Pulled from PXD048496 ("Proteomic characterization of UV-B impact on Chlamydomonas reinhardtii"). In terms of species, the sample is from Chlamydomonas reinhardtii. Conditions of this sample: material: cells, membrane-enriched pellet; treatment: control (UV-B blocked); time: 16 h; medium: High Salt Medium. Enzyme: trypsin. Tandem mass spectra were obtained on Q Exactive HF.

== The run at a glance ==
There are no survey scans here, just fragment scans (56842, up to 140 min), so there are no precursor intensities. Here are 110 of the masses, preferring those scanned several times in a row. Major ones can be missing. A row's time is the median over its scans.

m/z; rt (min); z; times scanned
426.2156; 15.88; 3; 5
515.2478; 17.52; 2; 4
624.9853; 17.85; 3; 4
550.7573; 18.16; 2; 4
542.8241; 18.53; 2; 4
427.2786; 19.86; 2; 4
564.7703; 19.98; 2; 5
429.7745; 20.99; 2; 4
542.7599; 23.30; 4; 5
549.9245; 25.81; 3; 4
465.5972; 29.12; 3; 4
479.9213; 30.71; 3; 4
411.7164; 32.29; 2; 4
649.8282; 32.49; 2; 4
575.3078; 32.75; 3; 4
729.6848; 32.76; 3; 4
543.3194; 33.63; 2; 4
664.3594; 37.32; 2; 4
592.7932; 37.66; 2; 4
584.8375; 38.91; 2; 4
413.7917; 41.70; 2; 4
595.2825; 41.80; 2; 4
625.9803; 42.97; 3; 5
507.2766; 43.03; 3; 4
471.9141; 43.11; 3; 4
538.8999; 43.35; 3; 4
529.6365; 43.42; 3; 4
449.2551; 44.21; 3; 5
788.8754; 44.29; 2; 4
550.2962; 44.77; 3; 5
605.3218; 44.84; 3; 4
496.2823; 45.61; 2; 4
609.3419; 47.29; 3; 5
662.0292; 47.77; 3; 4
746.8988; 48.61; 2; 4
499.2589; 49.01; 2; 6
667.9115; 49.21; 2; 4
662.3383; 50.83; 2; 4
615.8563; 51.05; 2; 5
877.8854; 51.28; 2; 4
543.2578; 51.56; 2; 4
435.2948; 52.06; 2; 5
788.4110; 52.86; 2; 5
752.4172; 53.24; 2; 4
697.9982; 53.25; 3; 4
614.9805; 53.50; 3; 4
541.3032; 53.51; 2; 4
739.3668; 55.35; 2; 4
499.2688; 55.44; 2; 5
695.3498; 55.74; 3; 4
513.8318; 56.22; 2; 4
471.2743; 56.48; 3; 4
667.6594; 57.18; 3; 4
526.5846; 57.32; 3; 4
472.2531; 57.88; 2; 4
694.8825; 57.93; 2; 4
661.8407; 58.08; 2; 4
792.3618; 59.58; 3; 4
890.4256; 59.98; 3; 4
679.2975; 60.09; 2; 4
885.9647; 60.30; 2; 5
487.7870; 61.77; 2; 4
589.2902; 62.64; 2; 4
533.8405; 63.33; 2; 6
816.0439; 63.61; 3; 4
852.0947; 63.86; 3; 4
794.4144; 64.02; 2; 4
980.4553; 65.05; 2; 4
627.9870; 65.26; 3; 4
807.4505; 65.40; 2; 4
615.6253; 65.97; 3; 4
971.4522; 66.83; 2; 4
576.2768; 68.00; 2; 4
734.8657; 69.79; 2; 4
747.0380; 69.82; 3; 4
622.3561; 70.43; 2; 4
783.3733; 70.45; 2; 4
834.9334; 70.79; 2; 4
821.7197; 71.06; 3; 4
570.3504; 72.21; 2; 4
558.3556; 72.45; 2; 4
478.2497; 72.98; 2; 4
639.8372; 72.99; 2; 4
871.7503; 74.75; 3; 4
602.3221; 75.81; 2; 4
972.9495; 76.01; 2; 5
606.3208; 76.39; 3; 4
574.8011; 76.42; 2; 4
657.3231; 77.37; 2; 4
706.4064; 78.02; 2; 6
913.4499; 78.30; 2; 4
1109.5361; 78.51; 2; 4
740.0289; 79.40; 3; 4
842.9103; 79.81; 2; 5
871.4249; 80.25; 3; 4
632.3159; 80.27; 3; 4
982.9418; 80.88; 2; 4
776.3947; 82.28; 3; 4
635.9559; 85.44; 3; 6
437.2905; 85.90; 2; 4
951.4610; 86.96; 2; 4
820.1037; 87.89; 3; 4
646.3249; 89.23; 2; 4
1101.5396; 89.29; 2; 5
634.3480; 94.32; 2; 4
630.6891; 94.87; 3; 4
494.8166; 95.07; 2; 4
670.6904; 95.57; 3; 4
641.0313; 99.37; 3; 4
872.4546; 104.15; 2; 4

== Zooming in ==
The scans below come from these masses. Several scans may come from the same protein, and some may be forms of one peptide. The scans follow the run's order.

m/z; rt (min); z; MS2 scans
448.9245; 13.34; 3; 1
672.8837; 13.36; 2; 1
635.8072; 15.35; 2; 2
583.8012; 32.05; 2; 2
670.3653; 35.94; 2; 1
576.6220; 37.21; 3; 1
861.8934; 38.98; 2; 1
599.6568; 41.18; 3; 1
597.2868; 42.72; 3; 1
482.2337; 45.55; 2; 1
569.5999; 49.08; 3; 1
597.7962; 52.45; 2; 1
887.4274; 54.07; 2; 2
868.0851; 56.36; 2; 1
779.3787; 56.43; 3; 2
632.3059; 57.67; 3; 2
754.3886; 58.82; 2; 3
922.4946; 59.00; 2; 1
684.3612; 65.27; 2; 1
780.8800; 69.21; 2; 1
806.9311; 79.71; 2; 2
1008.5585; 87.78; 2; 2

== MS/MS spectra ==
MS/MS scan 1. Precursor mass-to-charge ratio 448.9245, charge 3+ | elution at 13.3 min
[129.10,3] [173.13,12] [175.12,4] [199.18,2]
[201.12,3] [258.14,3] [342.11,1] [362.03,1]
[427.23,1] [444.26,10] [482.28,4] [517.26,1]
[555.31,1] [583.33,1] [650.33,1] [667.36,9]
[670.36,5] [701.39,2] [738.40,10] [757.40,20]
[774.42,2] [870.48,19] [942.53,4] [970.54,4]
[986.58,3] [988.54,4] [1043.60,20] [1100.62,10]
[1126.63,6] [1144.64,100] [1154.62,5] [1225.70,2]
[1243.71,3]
Fragment annotation:
y11+: 1144.64
y10+: 1043.60
y7-NH3+: 757.40
y8-NH3+: 870.48
a2+: 173.13
y4+: 444.26
y11-H2O+: 1126.63
y6-NH3+: 670.36
y1+: 175.12
b2+: 201.12
y9+: 986.58
internal-VTG: 258.14
y12+: 1243.71
y7+: 774.42
y12-H2O+: 1225.70
y4-NH3+: 427.23
y5-NH3+: 583.33
Rank 1: TVTGVLSSRPTAR (secure)
Source protein: ABC transporter domain-containing protein (CHLRE_11g467781v5, A0A2K3D802)

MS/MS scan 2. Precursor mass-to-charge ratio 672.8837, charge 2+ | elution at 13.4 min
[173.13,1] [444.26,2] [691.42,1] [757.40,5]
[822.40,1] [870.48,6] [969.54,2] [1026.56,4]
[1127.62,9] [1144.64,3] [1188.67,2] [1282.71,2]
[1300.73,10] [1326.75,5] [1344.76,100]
Fragment annotation:
precursor+: 1344.76
y11-NH3+: 1127.62
y8-NH3+: 870.48
y7-NH3+: 757.40
y10-NH3+: 1026.56
y11+: 1144.64
y4+: 444.26
y9-NH3+: 969.54
a2+: 173.13
Rank 1: TVTGVLSSRPTAR (uncertain)
Source protein: ABC transporter domain-containing protein (CHLRE_11g467781v5, A0A2K3D802), if the peptide is right

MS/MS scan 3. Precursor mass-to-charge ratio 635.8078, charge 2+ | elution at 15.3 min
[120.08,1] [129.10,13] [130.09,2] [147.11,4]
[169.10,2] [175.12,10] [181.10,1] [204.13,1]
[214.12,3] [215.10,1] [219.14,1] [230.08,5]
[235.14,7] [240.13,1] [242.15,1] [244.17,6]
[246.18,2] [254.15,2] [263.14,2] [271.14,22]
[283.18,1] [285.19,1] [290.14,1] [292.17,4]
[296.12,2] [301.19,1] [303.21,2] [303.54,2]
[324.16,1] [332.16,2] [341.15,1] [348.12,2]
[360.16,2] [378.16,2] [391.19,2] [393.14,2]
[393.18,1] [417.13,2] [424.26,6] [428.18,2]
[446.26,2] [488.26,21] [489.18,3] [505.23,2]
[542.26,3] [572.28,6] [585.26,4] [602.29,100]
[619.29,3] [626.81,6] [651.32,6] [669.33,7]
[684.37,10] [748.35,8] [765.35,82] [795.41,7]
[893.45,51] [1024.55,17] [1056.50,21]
Fragment annotation:
y5+: 602.29
y6+: 765.35
y7+: 893.45
b4-H2O+: 488.26
y8+: 1056.50
y1+: 175.12
b5+: 669.33
precursor-H2O++: 626.81
y9++: 572.28
b5-H2O+: 651.32
y5-NH3+: 585.26
internal-YK: 292.17
internal-SYKY: 542.26
y4+: 505.23
y3+: 391.19
b3-H2O+: 360.16
b3+: 378.16
y2+: 290.14
b2+: 215.10
Rank 1: [Formyl]-VSYKYPNTDR (probable)
Source protein: Elongation factor 3 (CHLRE_04g222700v5, A8ISZ1)

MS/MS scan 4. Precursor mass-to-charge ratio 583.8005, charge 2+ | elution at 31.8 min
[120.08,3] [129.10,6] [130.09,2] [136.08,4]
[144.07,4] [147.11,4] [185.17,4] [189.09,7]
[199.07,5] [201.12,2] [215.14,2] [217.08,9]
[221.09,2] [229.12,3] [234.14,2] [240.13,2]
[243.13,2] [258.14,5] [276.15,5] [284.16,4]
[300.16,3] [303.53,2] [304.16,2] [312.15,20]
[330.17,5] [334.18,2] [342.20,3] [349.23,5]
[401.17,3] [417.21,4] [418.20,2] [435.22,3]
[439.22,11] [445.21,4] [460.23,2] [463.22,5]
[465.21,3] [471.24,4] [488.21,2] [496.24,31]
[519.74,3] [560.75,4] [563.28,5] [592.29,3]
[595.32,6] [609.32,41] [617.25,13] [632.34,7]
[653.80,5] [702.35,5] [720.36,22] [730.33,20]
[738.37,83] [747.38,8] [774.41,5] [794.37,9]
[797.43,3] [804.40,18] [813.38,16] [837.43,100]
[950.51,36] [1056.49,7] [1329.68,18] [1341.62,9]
Fragment annotation:
y7+: 837.43
y6+: 738.37
y5+: 609.32
y4+: 496.24
y6-H2O+: 720.36
b3-H2O+: 312.15
y3+: 439.22
b2+: 217.08
a2+: 189.09
y1-H2O+: 129.10
y2-H2O+: 258.14
b2-H2O+: 199.07
y2+: 276.15
b3+: 330.17
internal-ELGY: 463.22
y1+: 147.11
imm(Y): 136.08
internal-LVE: 342.20
internal-ELG: 300.16
internal-VE: 229.12
internal-LGY: 334.18
internal-GY: 221.09
internal-EL: 243.13
internal-VE-CO: 201.12
y1-NH3+: 130.09
internal-TL: 215.14
Rank 1: DTLVELGYEK (secure)
Source protein: Elongation factor 3 (CHLRE_04g222700v5, A8ISZ1)

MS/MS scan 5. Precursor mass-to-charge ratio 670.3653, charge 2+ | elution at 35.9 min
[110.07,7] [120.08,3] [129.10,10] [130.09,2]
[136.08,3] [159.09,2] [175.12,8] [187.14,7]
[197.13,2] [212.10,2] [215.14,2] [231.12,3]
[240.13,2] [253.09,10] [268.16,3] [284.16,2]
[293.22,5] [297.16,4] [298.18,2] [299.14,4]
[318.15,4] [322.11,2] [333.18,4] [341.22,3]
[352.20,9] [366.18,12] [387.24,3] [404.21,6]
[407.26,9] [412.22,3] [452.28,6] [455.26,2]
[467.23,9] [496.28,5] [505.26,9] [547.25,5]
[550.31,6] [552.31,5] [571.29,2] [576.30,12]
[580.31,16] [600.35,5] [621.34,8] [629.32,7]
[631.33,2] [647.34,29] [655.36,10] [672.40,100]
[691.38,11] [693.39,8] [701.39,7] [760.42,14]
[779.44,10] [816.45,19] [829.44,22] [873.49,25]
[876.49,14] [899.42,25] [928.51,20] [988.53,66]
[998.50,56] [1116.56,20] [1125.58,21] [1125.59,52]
Fragment annotation:
y10+: 988.53
y11+: 1125.59
y7+: 647.34
y9+: 873.49
b5+: 580.31
y8+: 760.42
internal-LHD: 366.18
y6+: 576.30
y1-H2O+: 129.10
b3+: 352.20
b4+: 467.23
y5+: 505.26
b6+: 693.39
y7-H2O+: 629.32
imm(H): 110.07
a2+: 187.14
y4+: 404.21
y3+: 333.18
y1-NH3+: 130.09
b2+: 215.14
b2-H2O+: 197.13
Rank 1: TLHDLLAATAEGK (secure)
Source protein: Elongation factor 3 (CHLRE_04g222700v5, A8ISZ1)

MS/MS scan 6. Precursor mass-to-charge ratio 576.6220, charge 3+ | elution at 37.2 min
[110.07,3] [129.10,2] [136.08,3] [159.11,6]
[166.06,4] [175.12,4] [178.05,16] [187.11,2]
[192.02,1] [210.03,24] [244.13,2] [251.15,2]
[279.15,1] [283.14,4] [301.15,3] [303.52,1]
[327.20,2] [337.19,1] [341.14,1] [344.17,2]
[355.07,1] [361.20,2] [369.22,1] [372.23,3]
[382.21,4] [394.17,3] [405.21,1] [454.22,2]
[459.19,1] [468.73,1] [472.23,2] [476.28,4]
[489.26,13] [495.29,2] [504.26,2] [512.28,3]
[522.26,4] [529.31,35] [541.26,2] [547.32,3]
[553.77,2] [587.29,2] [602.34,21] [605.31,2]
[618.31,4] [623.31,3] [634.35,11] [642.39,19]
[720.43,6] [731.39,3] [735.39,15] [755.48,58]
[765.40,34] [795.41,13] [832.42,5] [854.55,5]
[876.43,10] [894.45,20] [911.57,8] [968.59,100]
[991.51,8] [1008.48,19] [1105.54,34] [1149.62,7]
Fragment annotation:
y5+: 765.40
y8+: 1105.54
y4+: 602.34
y6+: 894.45
y7+: 1008.48
y3+: 489.26
b4+: 522.26
b1+: 166.06
y1+: 175.12
b5+: 623.31
b3+: 394.17
imm(Y): 136.08
imm(H): 110.07
y2+: 361.20
b5-H2O+: 605.31
y2-NH3+: 344.17
y3-NH3+: 472.23
internal-KTP: 327.20
a2+: 251.15
b2+: 279.15
internal-PNE: 341.14
internal-YIQ: 405.21
Rank 1: [Formyl]-HLDKTPNEYIQWR (probable)
Source protein: Elongation factor 3 (CHLRE_04g222700v5, A8ISZ1)

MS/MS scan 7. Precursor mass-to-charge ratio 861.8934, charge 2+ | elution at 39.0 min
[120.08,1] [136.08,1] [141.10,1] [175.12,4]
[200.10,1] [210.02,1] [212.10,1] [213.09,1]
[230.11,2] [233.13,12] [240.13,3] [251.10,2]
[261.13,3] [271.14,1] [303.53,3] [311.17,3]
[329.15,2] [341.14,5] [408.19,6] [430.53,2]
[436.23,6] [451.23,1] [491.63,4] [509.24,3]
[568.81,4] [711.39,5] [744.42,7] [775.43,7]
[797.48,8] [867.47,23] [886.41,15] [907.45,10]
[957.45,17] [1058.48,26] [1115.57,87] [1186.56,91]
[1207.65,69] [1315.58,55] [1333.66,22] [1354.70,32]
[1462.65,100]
Fragment annotation:
y13+: 1462.65
y11+: 1186.56
y12+: 1315.58
y9+: 1058.48
y8+: 957.45
y7+: 886.41
a2+: 233.13
b3+: 408.19
y1+: 175.12
b2+: 261.13
internal-GAT: 230.11
internal-GAT-H2O: 212.10
imm(F): 120.08
imm(Y): 136.08
Rank 1: M[Oxidation]IFEGATAYC[Carbamidomethyl]TLSSR (secure)
Source protein: Elongation factor 3 (CHLRE_04g222700v5, A8ISZ1)

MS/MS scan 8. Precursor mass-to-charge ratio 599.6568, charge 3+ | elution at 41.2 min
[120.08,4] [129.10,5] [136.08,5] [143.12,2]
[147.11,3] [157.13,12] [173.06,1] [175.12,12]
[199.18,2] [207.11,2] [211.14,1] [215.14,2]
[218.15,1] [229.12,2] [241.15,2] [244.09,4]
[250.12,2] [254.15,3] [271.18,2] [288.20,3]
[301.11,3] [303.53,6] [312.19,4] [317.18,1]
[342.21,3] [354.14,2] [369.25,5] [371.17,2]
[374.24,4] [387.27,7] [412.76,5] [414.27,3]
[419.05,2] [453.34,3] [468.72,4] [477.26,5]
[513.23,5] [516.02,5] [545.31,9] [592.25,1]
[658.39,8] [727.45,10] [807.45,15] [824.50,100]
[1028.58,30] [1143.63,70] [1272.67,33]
Fragment annotation:
y7+: 824.50
y10+: 1143.63
y9+: 1028.58
y1+: 175.12
a2+: 157.13
y6+: 727.45
y3+: 387.27
y7++: 412.76
imm(F): 120.08
y2+: 288.20
internal-ANGQ: 371.17
y2-NH3+: 271.18
internal-DG: 173.06
Rank 1: AIANGQVDGFPPKDVLR (probable)
Source protein: Elongation factor 3 (CHLRE_04g222700v5, A8ISZ1)

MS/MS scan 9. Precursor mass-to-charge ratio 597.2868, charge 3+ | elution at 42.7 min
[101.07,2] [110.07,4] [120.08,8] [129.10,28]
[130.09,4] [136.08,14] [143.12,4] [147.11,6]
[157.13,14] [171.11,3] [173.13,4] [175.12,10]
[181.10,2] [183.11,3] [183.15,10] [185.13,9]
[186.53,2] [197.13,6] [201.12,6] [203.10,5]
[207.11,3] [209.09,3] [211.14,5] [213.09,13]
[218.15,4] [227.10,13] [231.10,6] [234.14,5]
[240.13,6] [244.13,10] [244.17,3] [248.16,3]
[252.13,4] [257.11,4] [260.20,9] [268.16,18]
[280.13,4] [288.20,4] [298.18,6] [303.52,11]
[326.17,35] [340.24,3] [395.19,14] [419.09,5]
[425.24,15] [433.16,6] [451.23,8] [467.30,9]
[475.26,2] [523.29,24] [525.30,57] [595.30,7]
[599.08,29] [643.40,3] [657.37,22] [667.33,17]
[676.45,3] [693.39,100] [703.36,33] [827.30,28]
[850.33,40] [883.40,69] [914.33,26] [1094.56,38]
Fragment annotation:
y8-CH4SO+: 850.33
y1-H2O+: 129.10
y7+: 827.30
y8+: 914.33
a2+: 157.13
b2+: 185.13
y1+: 147.11
y2+: 234.14
y1-NH3+: 130.09
Rank 1: ALPDIVPAVSGC[Carbamidomethyl]M[Oxidation]NDSK (probable)
Source protein: Elongation factor 3 (CHLRE_04g222700v5, A8ISZ1)
Another precursor seems to contribute: GLKPEPAPLSEYEDKL (3+, m/z 595.98): b2+ 171.11, y2+ 260.20, b5+ 525.30, y5+ 667.33, b7+ 693.39, y7+ 883.40

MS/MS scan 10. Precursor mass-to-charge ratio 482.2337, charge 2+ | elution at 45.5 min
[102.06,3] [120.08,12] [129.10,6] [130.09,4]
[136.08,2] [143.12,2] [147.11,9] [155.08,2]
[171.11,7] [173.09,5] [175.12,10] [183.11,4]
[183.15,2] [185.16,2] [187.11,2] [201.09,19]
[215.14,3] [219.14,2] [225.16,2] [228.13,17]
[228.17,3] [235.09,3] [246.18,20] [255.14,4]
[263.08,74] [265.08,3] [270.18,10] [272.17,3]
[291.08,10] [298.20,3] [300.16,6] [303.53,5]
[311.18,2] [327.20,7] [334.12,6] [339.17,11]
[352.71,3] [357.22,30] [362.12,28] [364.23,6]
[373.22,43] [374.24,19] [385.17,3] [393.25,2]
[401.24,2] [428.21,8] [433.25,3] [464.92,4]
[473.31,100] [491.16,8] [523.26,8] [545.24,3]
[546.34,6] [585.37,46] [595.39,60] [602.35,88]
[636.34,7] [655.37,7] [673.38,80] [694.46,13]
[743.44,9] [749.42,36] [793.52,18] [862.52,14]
Fragment annotation:
y4+: 473.31
y5+: 602.35
y6+: 673.38
a2+: 263.08
y3-NH3+: 357.22
b3+: 362.12
y2+: 246.18
internal-AE: 201.09
y3+: 374.24
internal-VQ: 228.13
imm(F): 120.08
b2+: 291.08
y1+: 147.11
internal-AEVQ: 428.21
b4+: 491.16
y6-H2O+: 655.37
internal-VQV: 327.20
y1-H2O+: 129.10
internal-AEV: 300.16
a3+: 334.12
internal-AE-CO: 173.09
y1-NH3+: 130.09
y2-H2O+: 228.17
imm(E): 102.06
Rank 1: C[Pyro-carbamidomethyl]FAEVQVK (favoured)
Source protein: Elongation factor 3 (CHLRE_04g222700v5, A8ISZ1), if the peptide is right

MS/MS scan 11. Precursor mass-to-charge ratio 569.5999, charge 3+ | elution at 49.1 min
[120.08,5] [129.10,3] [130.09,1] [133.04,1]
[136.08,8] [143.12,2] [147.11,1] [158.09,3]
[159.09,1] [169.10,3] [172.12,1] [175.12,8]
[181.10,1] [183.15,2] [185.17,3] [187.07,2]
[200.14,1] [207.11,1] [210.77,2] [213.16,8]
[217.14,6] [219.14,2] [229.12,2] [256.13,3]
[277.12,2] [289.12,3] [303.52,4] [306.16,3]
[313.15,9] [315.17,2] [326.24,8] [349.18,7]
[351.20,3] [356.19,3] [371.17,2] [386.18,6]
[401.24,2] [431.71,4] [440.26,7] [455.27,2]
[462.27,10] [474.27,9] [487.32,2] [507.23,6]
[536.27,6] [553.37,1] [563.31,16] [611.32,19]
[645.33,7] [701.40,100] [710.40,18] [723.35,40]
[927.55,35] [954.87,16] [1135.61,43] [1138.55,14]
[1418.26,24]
Fragment annotation:
y6+: 723.35
y5+: 563.31
y4+: 462.27
y1+: 175.12
imm(Y): 136.08
y3+: 349.18
a2+: 217.14
imm(F): 120.08
y1-NH3+: 158.09
imm(C(cam)): 133.04
Rank 1: MIFEGATAYC[Carbamidomethyl]TLSSR (probable)
Source protein: Elongation factor 3 (CHLRE_04g222700v5, A8ISZ1)

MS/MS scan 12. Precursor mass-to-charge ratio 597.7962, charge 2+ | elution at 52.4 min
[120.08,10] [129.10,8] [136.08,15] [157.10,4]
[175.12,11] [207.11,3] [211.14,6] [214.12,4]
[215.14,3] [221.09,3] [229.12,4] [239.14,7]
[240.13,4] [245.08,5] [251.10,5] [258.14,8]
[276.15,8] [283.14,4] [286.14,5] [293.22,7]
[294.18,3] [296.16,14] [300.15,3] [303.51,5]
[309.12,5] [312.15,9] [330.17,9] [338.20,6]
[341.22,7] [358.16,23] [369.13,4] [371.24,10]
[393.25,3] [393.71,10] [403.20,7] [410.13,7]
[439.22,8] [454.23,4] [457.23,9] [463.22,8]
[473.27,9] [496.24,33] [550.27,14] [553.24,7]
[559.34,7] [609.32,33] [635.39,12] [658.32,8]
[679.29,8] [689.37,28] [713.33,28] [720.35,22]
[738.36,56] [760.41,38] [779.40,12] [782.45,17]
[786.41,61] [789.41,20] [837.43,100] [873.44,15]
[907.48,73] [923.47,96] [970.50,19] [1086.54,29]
Compared with scan 4, the neutral mass is about 27.99 Da heavier. Recurring here: that scan's y2+, y3+, y4+, y5+, y6+ and y7+. Moved by the same mass: that scan's b2+ to 245.08, b3+ to 358.16.
Fragment annotation:
y7+: 837.43
y6+: 738.36
y4+: 496.24
y5+: 609.32
b3+: 358.16
y6-H2O+: 720.35
imm(Y): 136.08
y5-H2O++: 296.16
a3+: 330.17
b4+: 457.23
y2-H2O+: 258.14
y2+: 276.15
internal-ELGY: 463.22
y1-H2O+: 129.10
y3+: 439.22
b2+: 245.08
internal-ELG: 300.15
Rank 1: [Formyl]-DTLVELGYEK (probable)
Source protein: Elongation factor 3 (CHLRE_04g222700v5, A8ISZ1)

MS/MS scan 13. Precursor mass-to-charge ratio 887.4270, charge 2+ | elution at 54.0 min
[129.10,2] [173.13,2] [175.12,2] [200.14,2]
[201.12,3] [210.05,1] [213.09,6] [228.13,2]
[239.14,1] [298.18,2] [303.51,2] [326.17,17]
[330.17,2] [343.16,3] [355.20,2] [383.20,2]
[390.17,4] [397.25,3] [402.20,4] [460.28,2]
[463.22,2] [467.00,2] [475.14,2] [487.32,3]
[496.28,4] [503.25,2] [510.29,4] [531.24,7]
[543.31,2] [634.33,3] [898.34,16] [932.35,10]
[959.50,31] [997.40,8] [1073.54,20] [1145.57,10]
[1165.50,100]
Fragment annotation:
y11+: 1165.50
internal-LPD: 326.17
y8+: 898.34
y9+: 997.40
internal-PD: 213.09
b5+: 510.29
internal-PAVS: 355.20
y4+: 463.22
y1-H2O+: 129.10
Rank 1: ALPDIVPAVSGC[Carbamidomethyl]MNDSK (probable)
Source protein: Elongation factor 3 (CHLRE_04g222700v5, A8ISZ1)

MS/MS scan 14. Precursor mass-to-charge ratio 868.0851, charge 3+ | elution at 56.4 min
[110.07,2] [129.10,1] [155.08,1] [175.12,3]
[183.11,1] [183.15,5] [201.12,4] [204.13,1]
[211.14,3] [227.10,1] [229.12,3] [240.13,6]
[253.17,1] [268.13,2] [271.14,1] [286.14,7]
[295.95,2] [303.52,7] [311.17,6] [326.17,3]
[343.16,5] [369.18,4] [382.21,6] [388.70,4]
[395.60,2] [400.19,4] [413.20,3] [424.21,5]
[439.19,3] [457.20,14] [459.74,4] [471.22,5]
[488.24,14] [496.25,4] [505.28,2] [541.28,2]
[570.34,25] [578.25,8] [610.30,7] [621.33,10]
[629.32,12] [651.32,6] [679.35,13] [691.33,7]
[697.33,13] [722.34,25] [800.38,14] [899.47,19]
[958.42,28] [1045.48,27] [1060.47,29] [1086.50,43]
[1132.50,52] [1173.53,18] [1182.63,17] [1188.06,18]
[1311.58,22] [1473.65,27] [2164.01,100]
Fragment annotation:
y18+: 2164.01
y9+: 1060.47
y12+: 1473.65
y10+: 1173.53
y4+: 488.24
internal-PDHLD: 578.25
b6+: 651.32
y4-NH3+: 471.22
a2+: 201.12
y7-H2O++: 400.19
b3+: 326.17
y1+: 175.12
b2+: 229.12
imm(H): 110.07
Rank 1: EVPIPDHLDIYHLDQEAEPSER (probable)
Source protein: ABC transporter domain-containing protein (CHLRE_11g467781v5, A0A2K3D802)

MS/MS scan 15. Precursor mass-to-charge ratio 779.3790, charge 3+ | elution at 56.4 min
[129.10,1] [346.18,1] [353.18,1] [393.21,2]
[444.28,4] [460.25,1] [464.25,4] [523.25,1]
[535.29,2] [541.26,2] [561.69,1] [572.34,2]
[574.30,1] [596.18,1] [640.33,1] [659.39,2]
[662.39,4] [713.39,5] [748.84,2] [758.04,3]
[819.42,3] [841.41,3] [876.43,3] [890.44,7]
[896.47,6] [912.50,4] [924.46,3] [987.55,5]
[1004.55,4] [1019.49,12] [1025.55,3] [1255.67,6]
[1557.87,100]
Fragment annotation:
y9+: 1019.49
y8+: 890.44
y7+: 819.42
y6+: 659.39
b5+: 541.26
b6+: 640.33
b5-H2O+: 523.25
y10++: 574.30
y3+: 346.18
Rank 1: [Gln->pyro-Glu]-QSVKDVATETM[Oxidation]KEAC[Carbamidomethyl]TLVGNR (probable)
Source protein: Elongation factor 3 (CHLRE_04g222700v5, A8ISZ1)

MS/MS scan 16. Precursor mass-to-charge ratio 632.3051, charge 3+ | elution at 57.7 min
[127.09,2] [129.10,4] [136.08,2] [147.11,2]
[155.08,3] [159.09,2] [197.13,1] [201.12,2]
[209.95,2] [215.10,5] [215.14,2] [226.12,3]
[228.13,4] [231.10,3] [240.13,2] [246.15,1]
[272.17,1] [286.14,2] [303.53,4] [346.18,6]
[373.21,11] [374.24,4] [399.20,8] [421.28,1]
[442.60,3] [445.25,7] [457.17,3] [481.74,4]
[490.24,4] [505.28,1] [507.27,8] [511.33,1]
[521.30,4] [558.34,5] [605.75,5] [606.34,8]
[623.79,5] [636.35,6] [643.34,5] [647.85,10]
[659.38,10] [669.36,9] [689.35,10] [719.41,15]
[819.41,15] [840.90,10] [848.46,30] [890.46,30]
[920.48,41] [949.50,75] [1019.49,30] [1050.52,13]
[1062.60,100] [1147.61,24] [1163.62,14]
Against scan 15, the neutral mass is about 441.22 Da lighter. The peaks in common include that scan's y3+, y6+, y7+, y8+ and y9+.
Fragment annotation:
y8+: 890.46
y9+: 1019.49
y10+: 1147.61
y7+: 819.41
y6+: 659.38
y15++: 840.90
y4+: 445.25
y3+: 346.18
y5+: 558.34
b2+: 215.10
b3+: 286.14
Rank 1: DVATETMKEAC[Carbamidomethyl]TLVGNR (secure)
Source protein: Elongation factor 3 (CHLRE_04g222700v5, A8ISZ1)
Another precursor seems to contribute: AQLTELVNFAR (2+, m/z 631.35): y2+ 246.15, y4+ 507.27, y5+ 606.34, y7+ 848.46, y8+ 949.50, y9+ 1062.60

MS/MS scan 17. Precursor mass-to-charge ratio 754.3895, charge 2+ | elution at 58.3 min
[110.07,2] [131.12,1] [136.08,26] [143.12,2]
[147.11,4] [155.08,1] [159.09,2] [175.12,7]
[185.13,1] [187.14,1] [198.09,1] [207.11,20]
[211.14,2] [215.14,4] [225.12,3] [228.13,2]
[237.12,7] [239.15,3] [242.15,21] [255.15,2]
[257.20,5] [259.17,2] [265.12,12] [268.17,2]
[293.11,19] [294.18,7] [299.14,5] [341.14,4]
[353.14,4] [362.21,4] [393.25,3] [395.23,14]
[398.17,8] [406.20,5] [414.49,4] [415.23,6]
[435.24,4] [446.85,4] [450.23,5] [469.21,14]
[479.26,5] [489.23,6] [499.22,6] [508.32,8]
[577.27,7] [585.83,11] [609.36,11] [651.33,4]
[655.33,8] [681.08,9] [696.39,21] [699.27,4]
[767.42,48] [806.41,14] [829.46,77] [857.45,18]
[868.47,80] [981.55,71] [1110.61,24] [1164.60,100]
Fragment annotation:
y8+: 868.47
y9+: 981.55
y7+: 767.42
imm(Y): 136.08
y10+: 1110.61
y6+: 696.39
a2+: 207.11
internal-YE: 293.11
y3+: 395.23
internal-YE-CO: 265.12
y5+: 609.36
b3+: 398.17
y4+: 508.32
y2+: 294.18
internal-YEL: 406.20
internal-LT: 215.14
y1+: 147.11
internal-LTF: 362.21
internal-LT-CO: 187.14
Rank 1: AYYELTASTLTFK (secure)
Source protein: Elongation factor 3 (CHLRE_04g222700v5, A8ISZ1)

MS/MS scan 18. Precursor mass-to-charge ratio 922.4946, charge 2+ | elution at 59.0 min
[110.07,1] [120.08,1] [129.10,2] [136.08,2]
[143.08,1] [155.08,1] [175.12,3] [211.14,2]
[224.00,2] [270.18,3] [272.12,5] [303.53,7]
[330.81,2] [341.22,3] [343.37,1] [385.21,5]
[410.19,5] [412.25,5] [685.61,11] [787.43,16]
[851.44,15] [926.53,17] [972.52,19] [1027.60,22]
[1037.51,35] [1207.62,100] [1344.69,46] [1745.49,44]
Fragment annotation:
y11+: 1207.62
y12+: 1344.69
y9+: 1037.51
b4+: 385.21
b3+: 272.12
y1+: 175.12
imm(H): 110.07
imm(F): 120.08
b2+: 143.08
Rank 1: AAELLHGLGFSPAFQQR at M+2 (probable)
Source protein: ABC transporter domain-containing protein (CHLRE_11g467781v5, A0A2K3D802)

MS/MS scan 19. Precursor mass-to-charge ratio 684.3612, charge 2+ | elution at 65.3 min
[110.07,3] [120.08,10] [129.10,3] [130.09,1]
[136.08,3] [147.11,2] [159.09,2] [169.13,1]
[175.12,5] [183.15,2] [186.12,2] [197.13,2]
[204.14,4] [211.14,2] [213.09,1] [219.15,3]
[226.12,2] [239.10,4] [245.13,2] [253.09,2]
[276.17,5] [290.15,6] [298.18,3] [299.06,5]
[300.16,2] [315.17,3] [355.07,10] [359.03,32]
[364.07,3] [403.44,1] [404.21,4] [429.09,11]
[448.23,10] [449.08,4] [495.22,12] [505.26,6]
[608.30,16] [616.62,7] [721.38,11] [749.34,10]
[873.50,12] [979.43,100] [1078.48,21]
Compared with scan 5, the neutral mass is about 27.99 Da heavier. The peaks in common include scan 5's y4+, y5+ and y9+. Moved by the same mass: scan 5's b4+ to 495.22, b5+ to 608.30, b6+ to 721.38.
Fragment annotation:
b5+: 608.30
y9+: 873.50
b4+: 495.22
b6+: 721.38
y5+: 505.26
y2+: 204.14
y4+: 404.21
imm(H): 110.07
y1-H2O+: 129.10
y3-H2O+: 315.17
y1+: 147.11
y2-H2O+: 186.12
y1-NH3+: 130.09
Rank 1: [Formyl]-TLHDLLAATAEGK (favoured)
Source protein: Elongation factor 3 (CHLRE_04g222700v5, A8ISZ1), if the peptide is right

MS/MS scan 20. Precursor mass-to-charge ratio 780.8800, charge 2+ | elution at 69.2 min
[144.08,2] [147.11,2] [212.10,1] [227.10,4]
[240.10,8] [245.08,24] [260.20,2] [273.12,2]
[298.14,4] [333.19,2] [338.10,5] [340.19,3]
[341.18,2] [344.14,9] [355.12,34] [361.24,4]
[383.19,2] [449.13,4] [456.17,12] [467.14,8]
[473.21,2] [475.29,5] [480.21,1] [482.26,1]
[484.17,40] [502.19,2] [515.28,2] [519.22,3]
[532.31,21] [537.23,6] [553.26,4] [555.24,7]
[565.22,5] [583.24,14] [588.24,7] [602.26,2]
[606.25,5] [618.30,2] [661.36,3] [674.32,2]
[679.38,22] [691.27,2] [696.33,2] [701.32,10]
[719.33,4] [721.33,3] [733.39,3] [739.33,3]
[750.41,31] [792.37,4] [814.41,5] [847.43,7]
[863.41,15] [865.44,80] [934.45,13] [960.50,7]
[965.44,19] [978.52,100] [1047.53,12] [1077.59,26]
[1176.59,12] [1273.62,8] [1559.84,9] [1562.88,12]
Fragment annotation:
y9+: 978.52
y8+: 865.44
b4+: 484.17
b3+: 355.12
y7+: 750.41
y10+: 1077.59
internal-DE: 245.08
y6+: 679.38
y5+: 532.31
b5+: 583.24
a4+: 456.17
internal-DEV: 344.14
b2+: 240.10
b4-NH3+: 467.14
y8-H2O+: 847.43
a5+: 555.24
b3-NH3+: 338.10
y4+: 475.29
b5-H2O+: 565.22
y3+: 361.24
y6-H2O+: 661.36
y7-NH3+: 733.39
internal-GNT: 273.12
y2+: 260.20
y1+: 147.11
a2+: 212.10
Rank 1: [Gln->pyro-Glu]-QQDEVIDAFGNTIK (secure)
Source protein: Elongation factor 3 (CHLRE_04g222700v5, A8ISZ1)

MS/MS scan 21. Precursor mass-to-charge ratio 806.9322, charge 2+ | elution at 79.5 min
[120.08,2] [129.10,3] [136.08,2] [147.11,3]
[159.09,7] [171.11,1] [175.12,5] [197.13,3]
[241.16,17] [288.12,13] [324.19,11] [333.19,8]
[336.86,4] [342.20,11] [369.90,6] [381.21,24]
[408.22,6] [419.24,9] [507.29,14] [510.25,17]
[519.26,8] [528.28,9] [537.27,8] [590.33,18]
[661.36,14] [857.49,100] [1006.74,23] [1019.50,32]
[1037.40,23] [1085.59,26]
Fragment annotation:
y8+: 857.49
y10+: 1085.59
b4-H2O+: 381.21
y5+: 590.33
b5-H2O+: 510.25
b2+: 241.16
y6+: 661.36
internal-TGE: 288.12
b3+: 342.20
b3-H2O+: 324.19
y2+: 333.19
y1+: 147.11
internal-PV: 197.13
y1-H2O+: 129.10
internal-VA: 171.11
Rank 1: [Formyl]-VLTGEVEPVAGTVWK (probable)
Source protein: Elongation factor 3 (CHLRE_04g222700v5, A8ISZ1)

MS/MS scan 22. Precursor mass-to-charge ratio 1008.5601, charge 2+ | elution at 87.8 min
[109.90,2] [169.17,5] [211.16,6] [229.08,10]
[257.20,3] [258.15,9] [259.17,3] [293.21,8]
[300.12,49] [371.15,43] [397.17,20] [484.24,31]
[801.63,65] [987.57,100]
Fragment annotation:
b3+: 300.12
b4+: 371.15
b5+: 484.24
b2+: 229.08
y2-NH3+: 258.15
Rank 1: [Formyl]-EAAALGLFTRPLTTASIQK (uncertain)
Source protein: Elongation factor 3 (CHLRE_04g222700v5, A8ISZ1), if the peptide is right

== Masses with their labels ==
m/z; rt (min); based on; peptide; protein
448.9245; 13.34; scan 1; TVTGVLSSRPTAR; ABC transporter domain-containing protein (A0A2K3D802)
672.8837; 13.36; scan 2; TVTGVLSSRPTAR (uncertain); ABC transporter domain-containing protein (A0A2K3D802), if the peptide is right
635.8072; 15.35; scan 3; [Formyl]-VSYKYPNTDR; Elongation factor 3 (A8ISZ1)
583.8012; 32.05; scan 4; DTLVELGYEK; Elongation factor 3 (A8ISZ1)
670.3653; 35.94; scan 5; TLHDLLAATAEGK; Elongation factor 3 (A8ISZ1)
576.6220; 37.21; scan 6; [Formyl]-HLDKTPNEYIQWR; Elongation factor 3 (A8ISZ1)
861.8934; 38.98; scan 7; M[Oxidation]IFEGATAYC[Carbamidomethyl]TLSSR; Elongation factor 3 (A8ISZ1)
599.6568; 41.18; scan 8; AIANGQVDGFPPKDVLR; Elongation factor 3 (A8ISZ1)
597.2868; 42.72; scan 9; ALPDIVPAVSGC[Carbamidomethyl]M[Oxidation]NDSK; Elongation factor 3 (A8ISZ1)
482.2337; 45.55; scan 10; C[Pyro-carbamidomethyl]FAEVQVK (uncertain); Elongation factor 3 (A8ISZ1), if the peptide is right
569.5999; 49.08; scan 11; MIFEGATAYC[Carbamidomethyl]TLSSR; Elongation factor 3 (A8ISZ1)
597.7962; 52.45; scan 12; [Formyl]-DTLVELGYEK; Elongation factor 3 (A8ISZ1)
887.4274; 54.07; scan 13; ALPDIVPAVSGC[Carbamidomethyl]MNDSK; Elongation factor 3 (A8ISZ1)
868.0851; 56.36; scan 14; EVPIPDHLDIYHLDQEAEPSER; ABC transporter domain-containing protein (A0A2K3D802)
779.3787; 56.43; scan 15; [Gln->pyro-Glu]-QSVKDVATETM[Oxidation]KEAC[Carbamidomethyl]TLVGNR; Elongation factor 3 (A8ISZ1)
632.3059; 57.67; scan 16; DVATETMKEAC[Carbamidomethyl]TLVGNR; Elongation factor 3 (A8ISZ1)
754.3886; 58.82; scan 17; AYYELTASTLTFK; Elongation factor 3 (A8ISZ1)
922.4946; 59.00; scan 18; AAELLHGLGFSPAFQQR at M+2; ABC transporter domain-containing protein (A0A2K3D802)
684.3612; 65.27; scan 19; [Formyl]-TLHDLLAATAEGK (uncertain); Elongation factor 3 (A8ISZ1), if the peptide is right
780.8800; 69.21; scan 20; [Gln->pyro-Glu]-QQDEVIDAFGNTIK; Elongation factor 3 (A8ISZ1)
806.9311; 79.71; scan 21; [Formyl]-VLTGEVEPVAGTVWK; Elongation factor 3 (A8ISZ1)
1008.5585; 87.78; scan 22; [Formyl]-EAAALGLFTRPLTTASIQK (only a guess); Elongation factor 3 (A8ISZ1), if the peptide is right

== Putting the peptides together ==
- Scans 1, 14 and 18: 3 peptides of ABC transporter domain-containing protein (CHLRE_11g467781v5, A0A2K3D802). These scans cover residues 53-65, 116-137 and 191-207 of its 605 residues. Scan 2 may belong here too.
- Scans 3, 4, 5, 6, 7, 8, 9, 11, 12, 13, 15, 16, 17, 20 and 21: 12 peptides of Elongation factor 3 (CHLRE_04g222700v5, A8ISZ1). These scans cover residues 179-216, 352-364, 489-505, 658-670, 693-717, 734-748, 768-780, 854-863 and 1002-1015 of its 1053 residues. Scans 10, 19 and 22 may belong here too.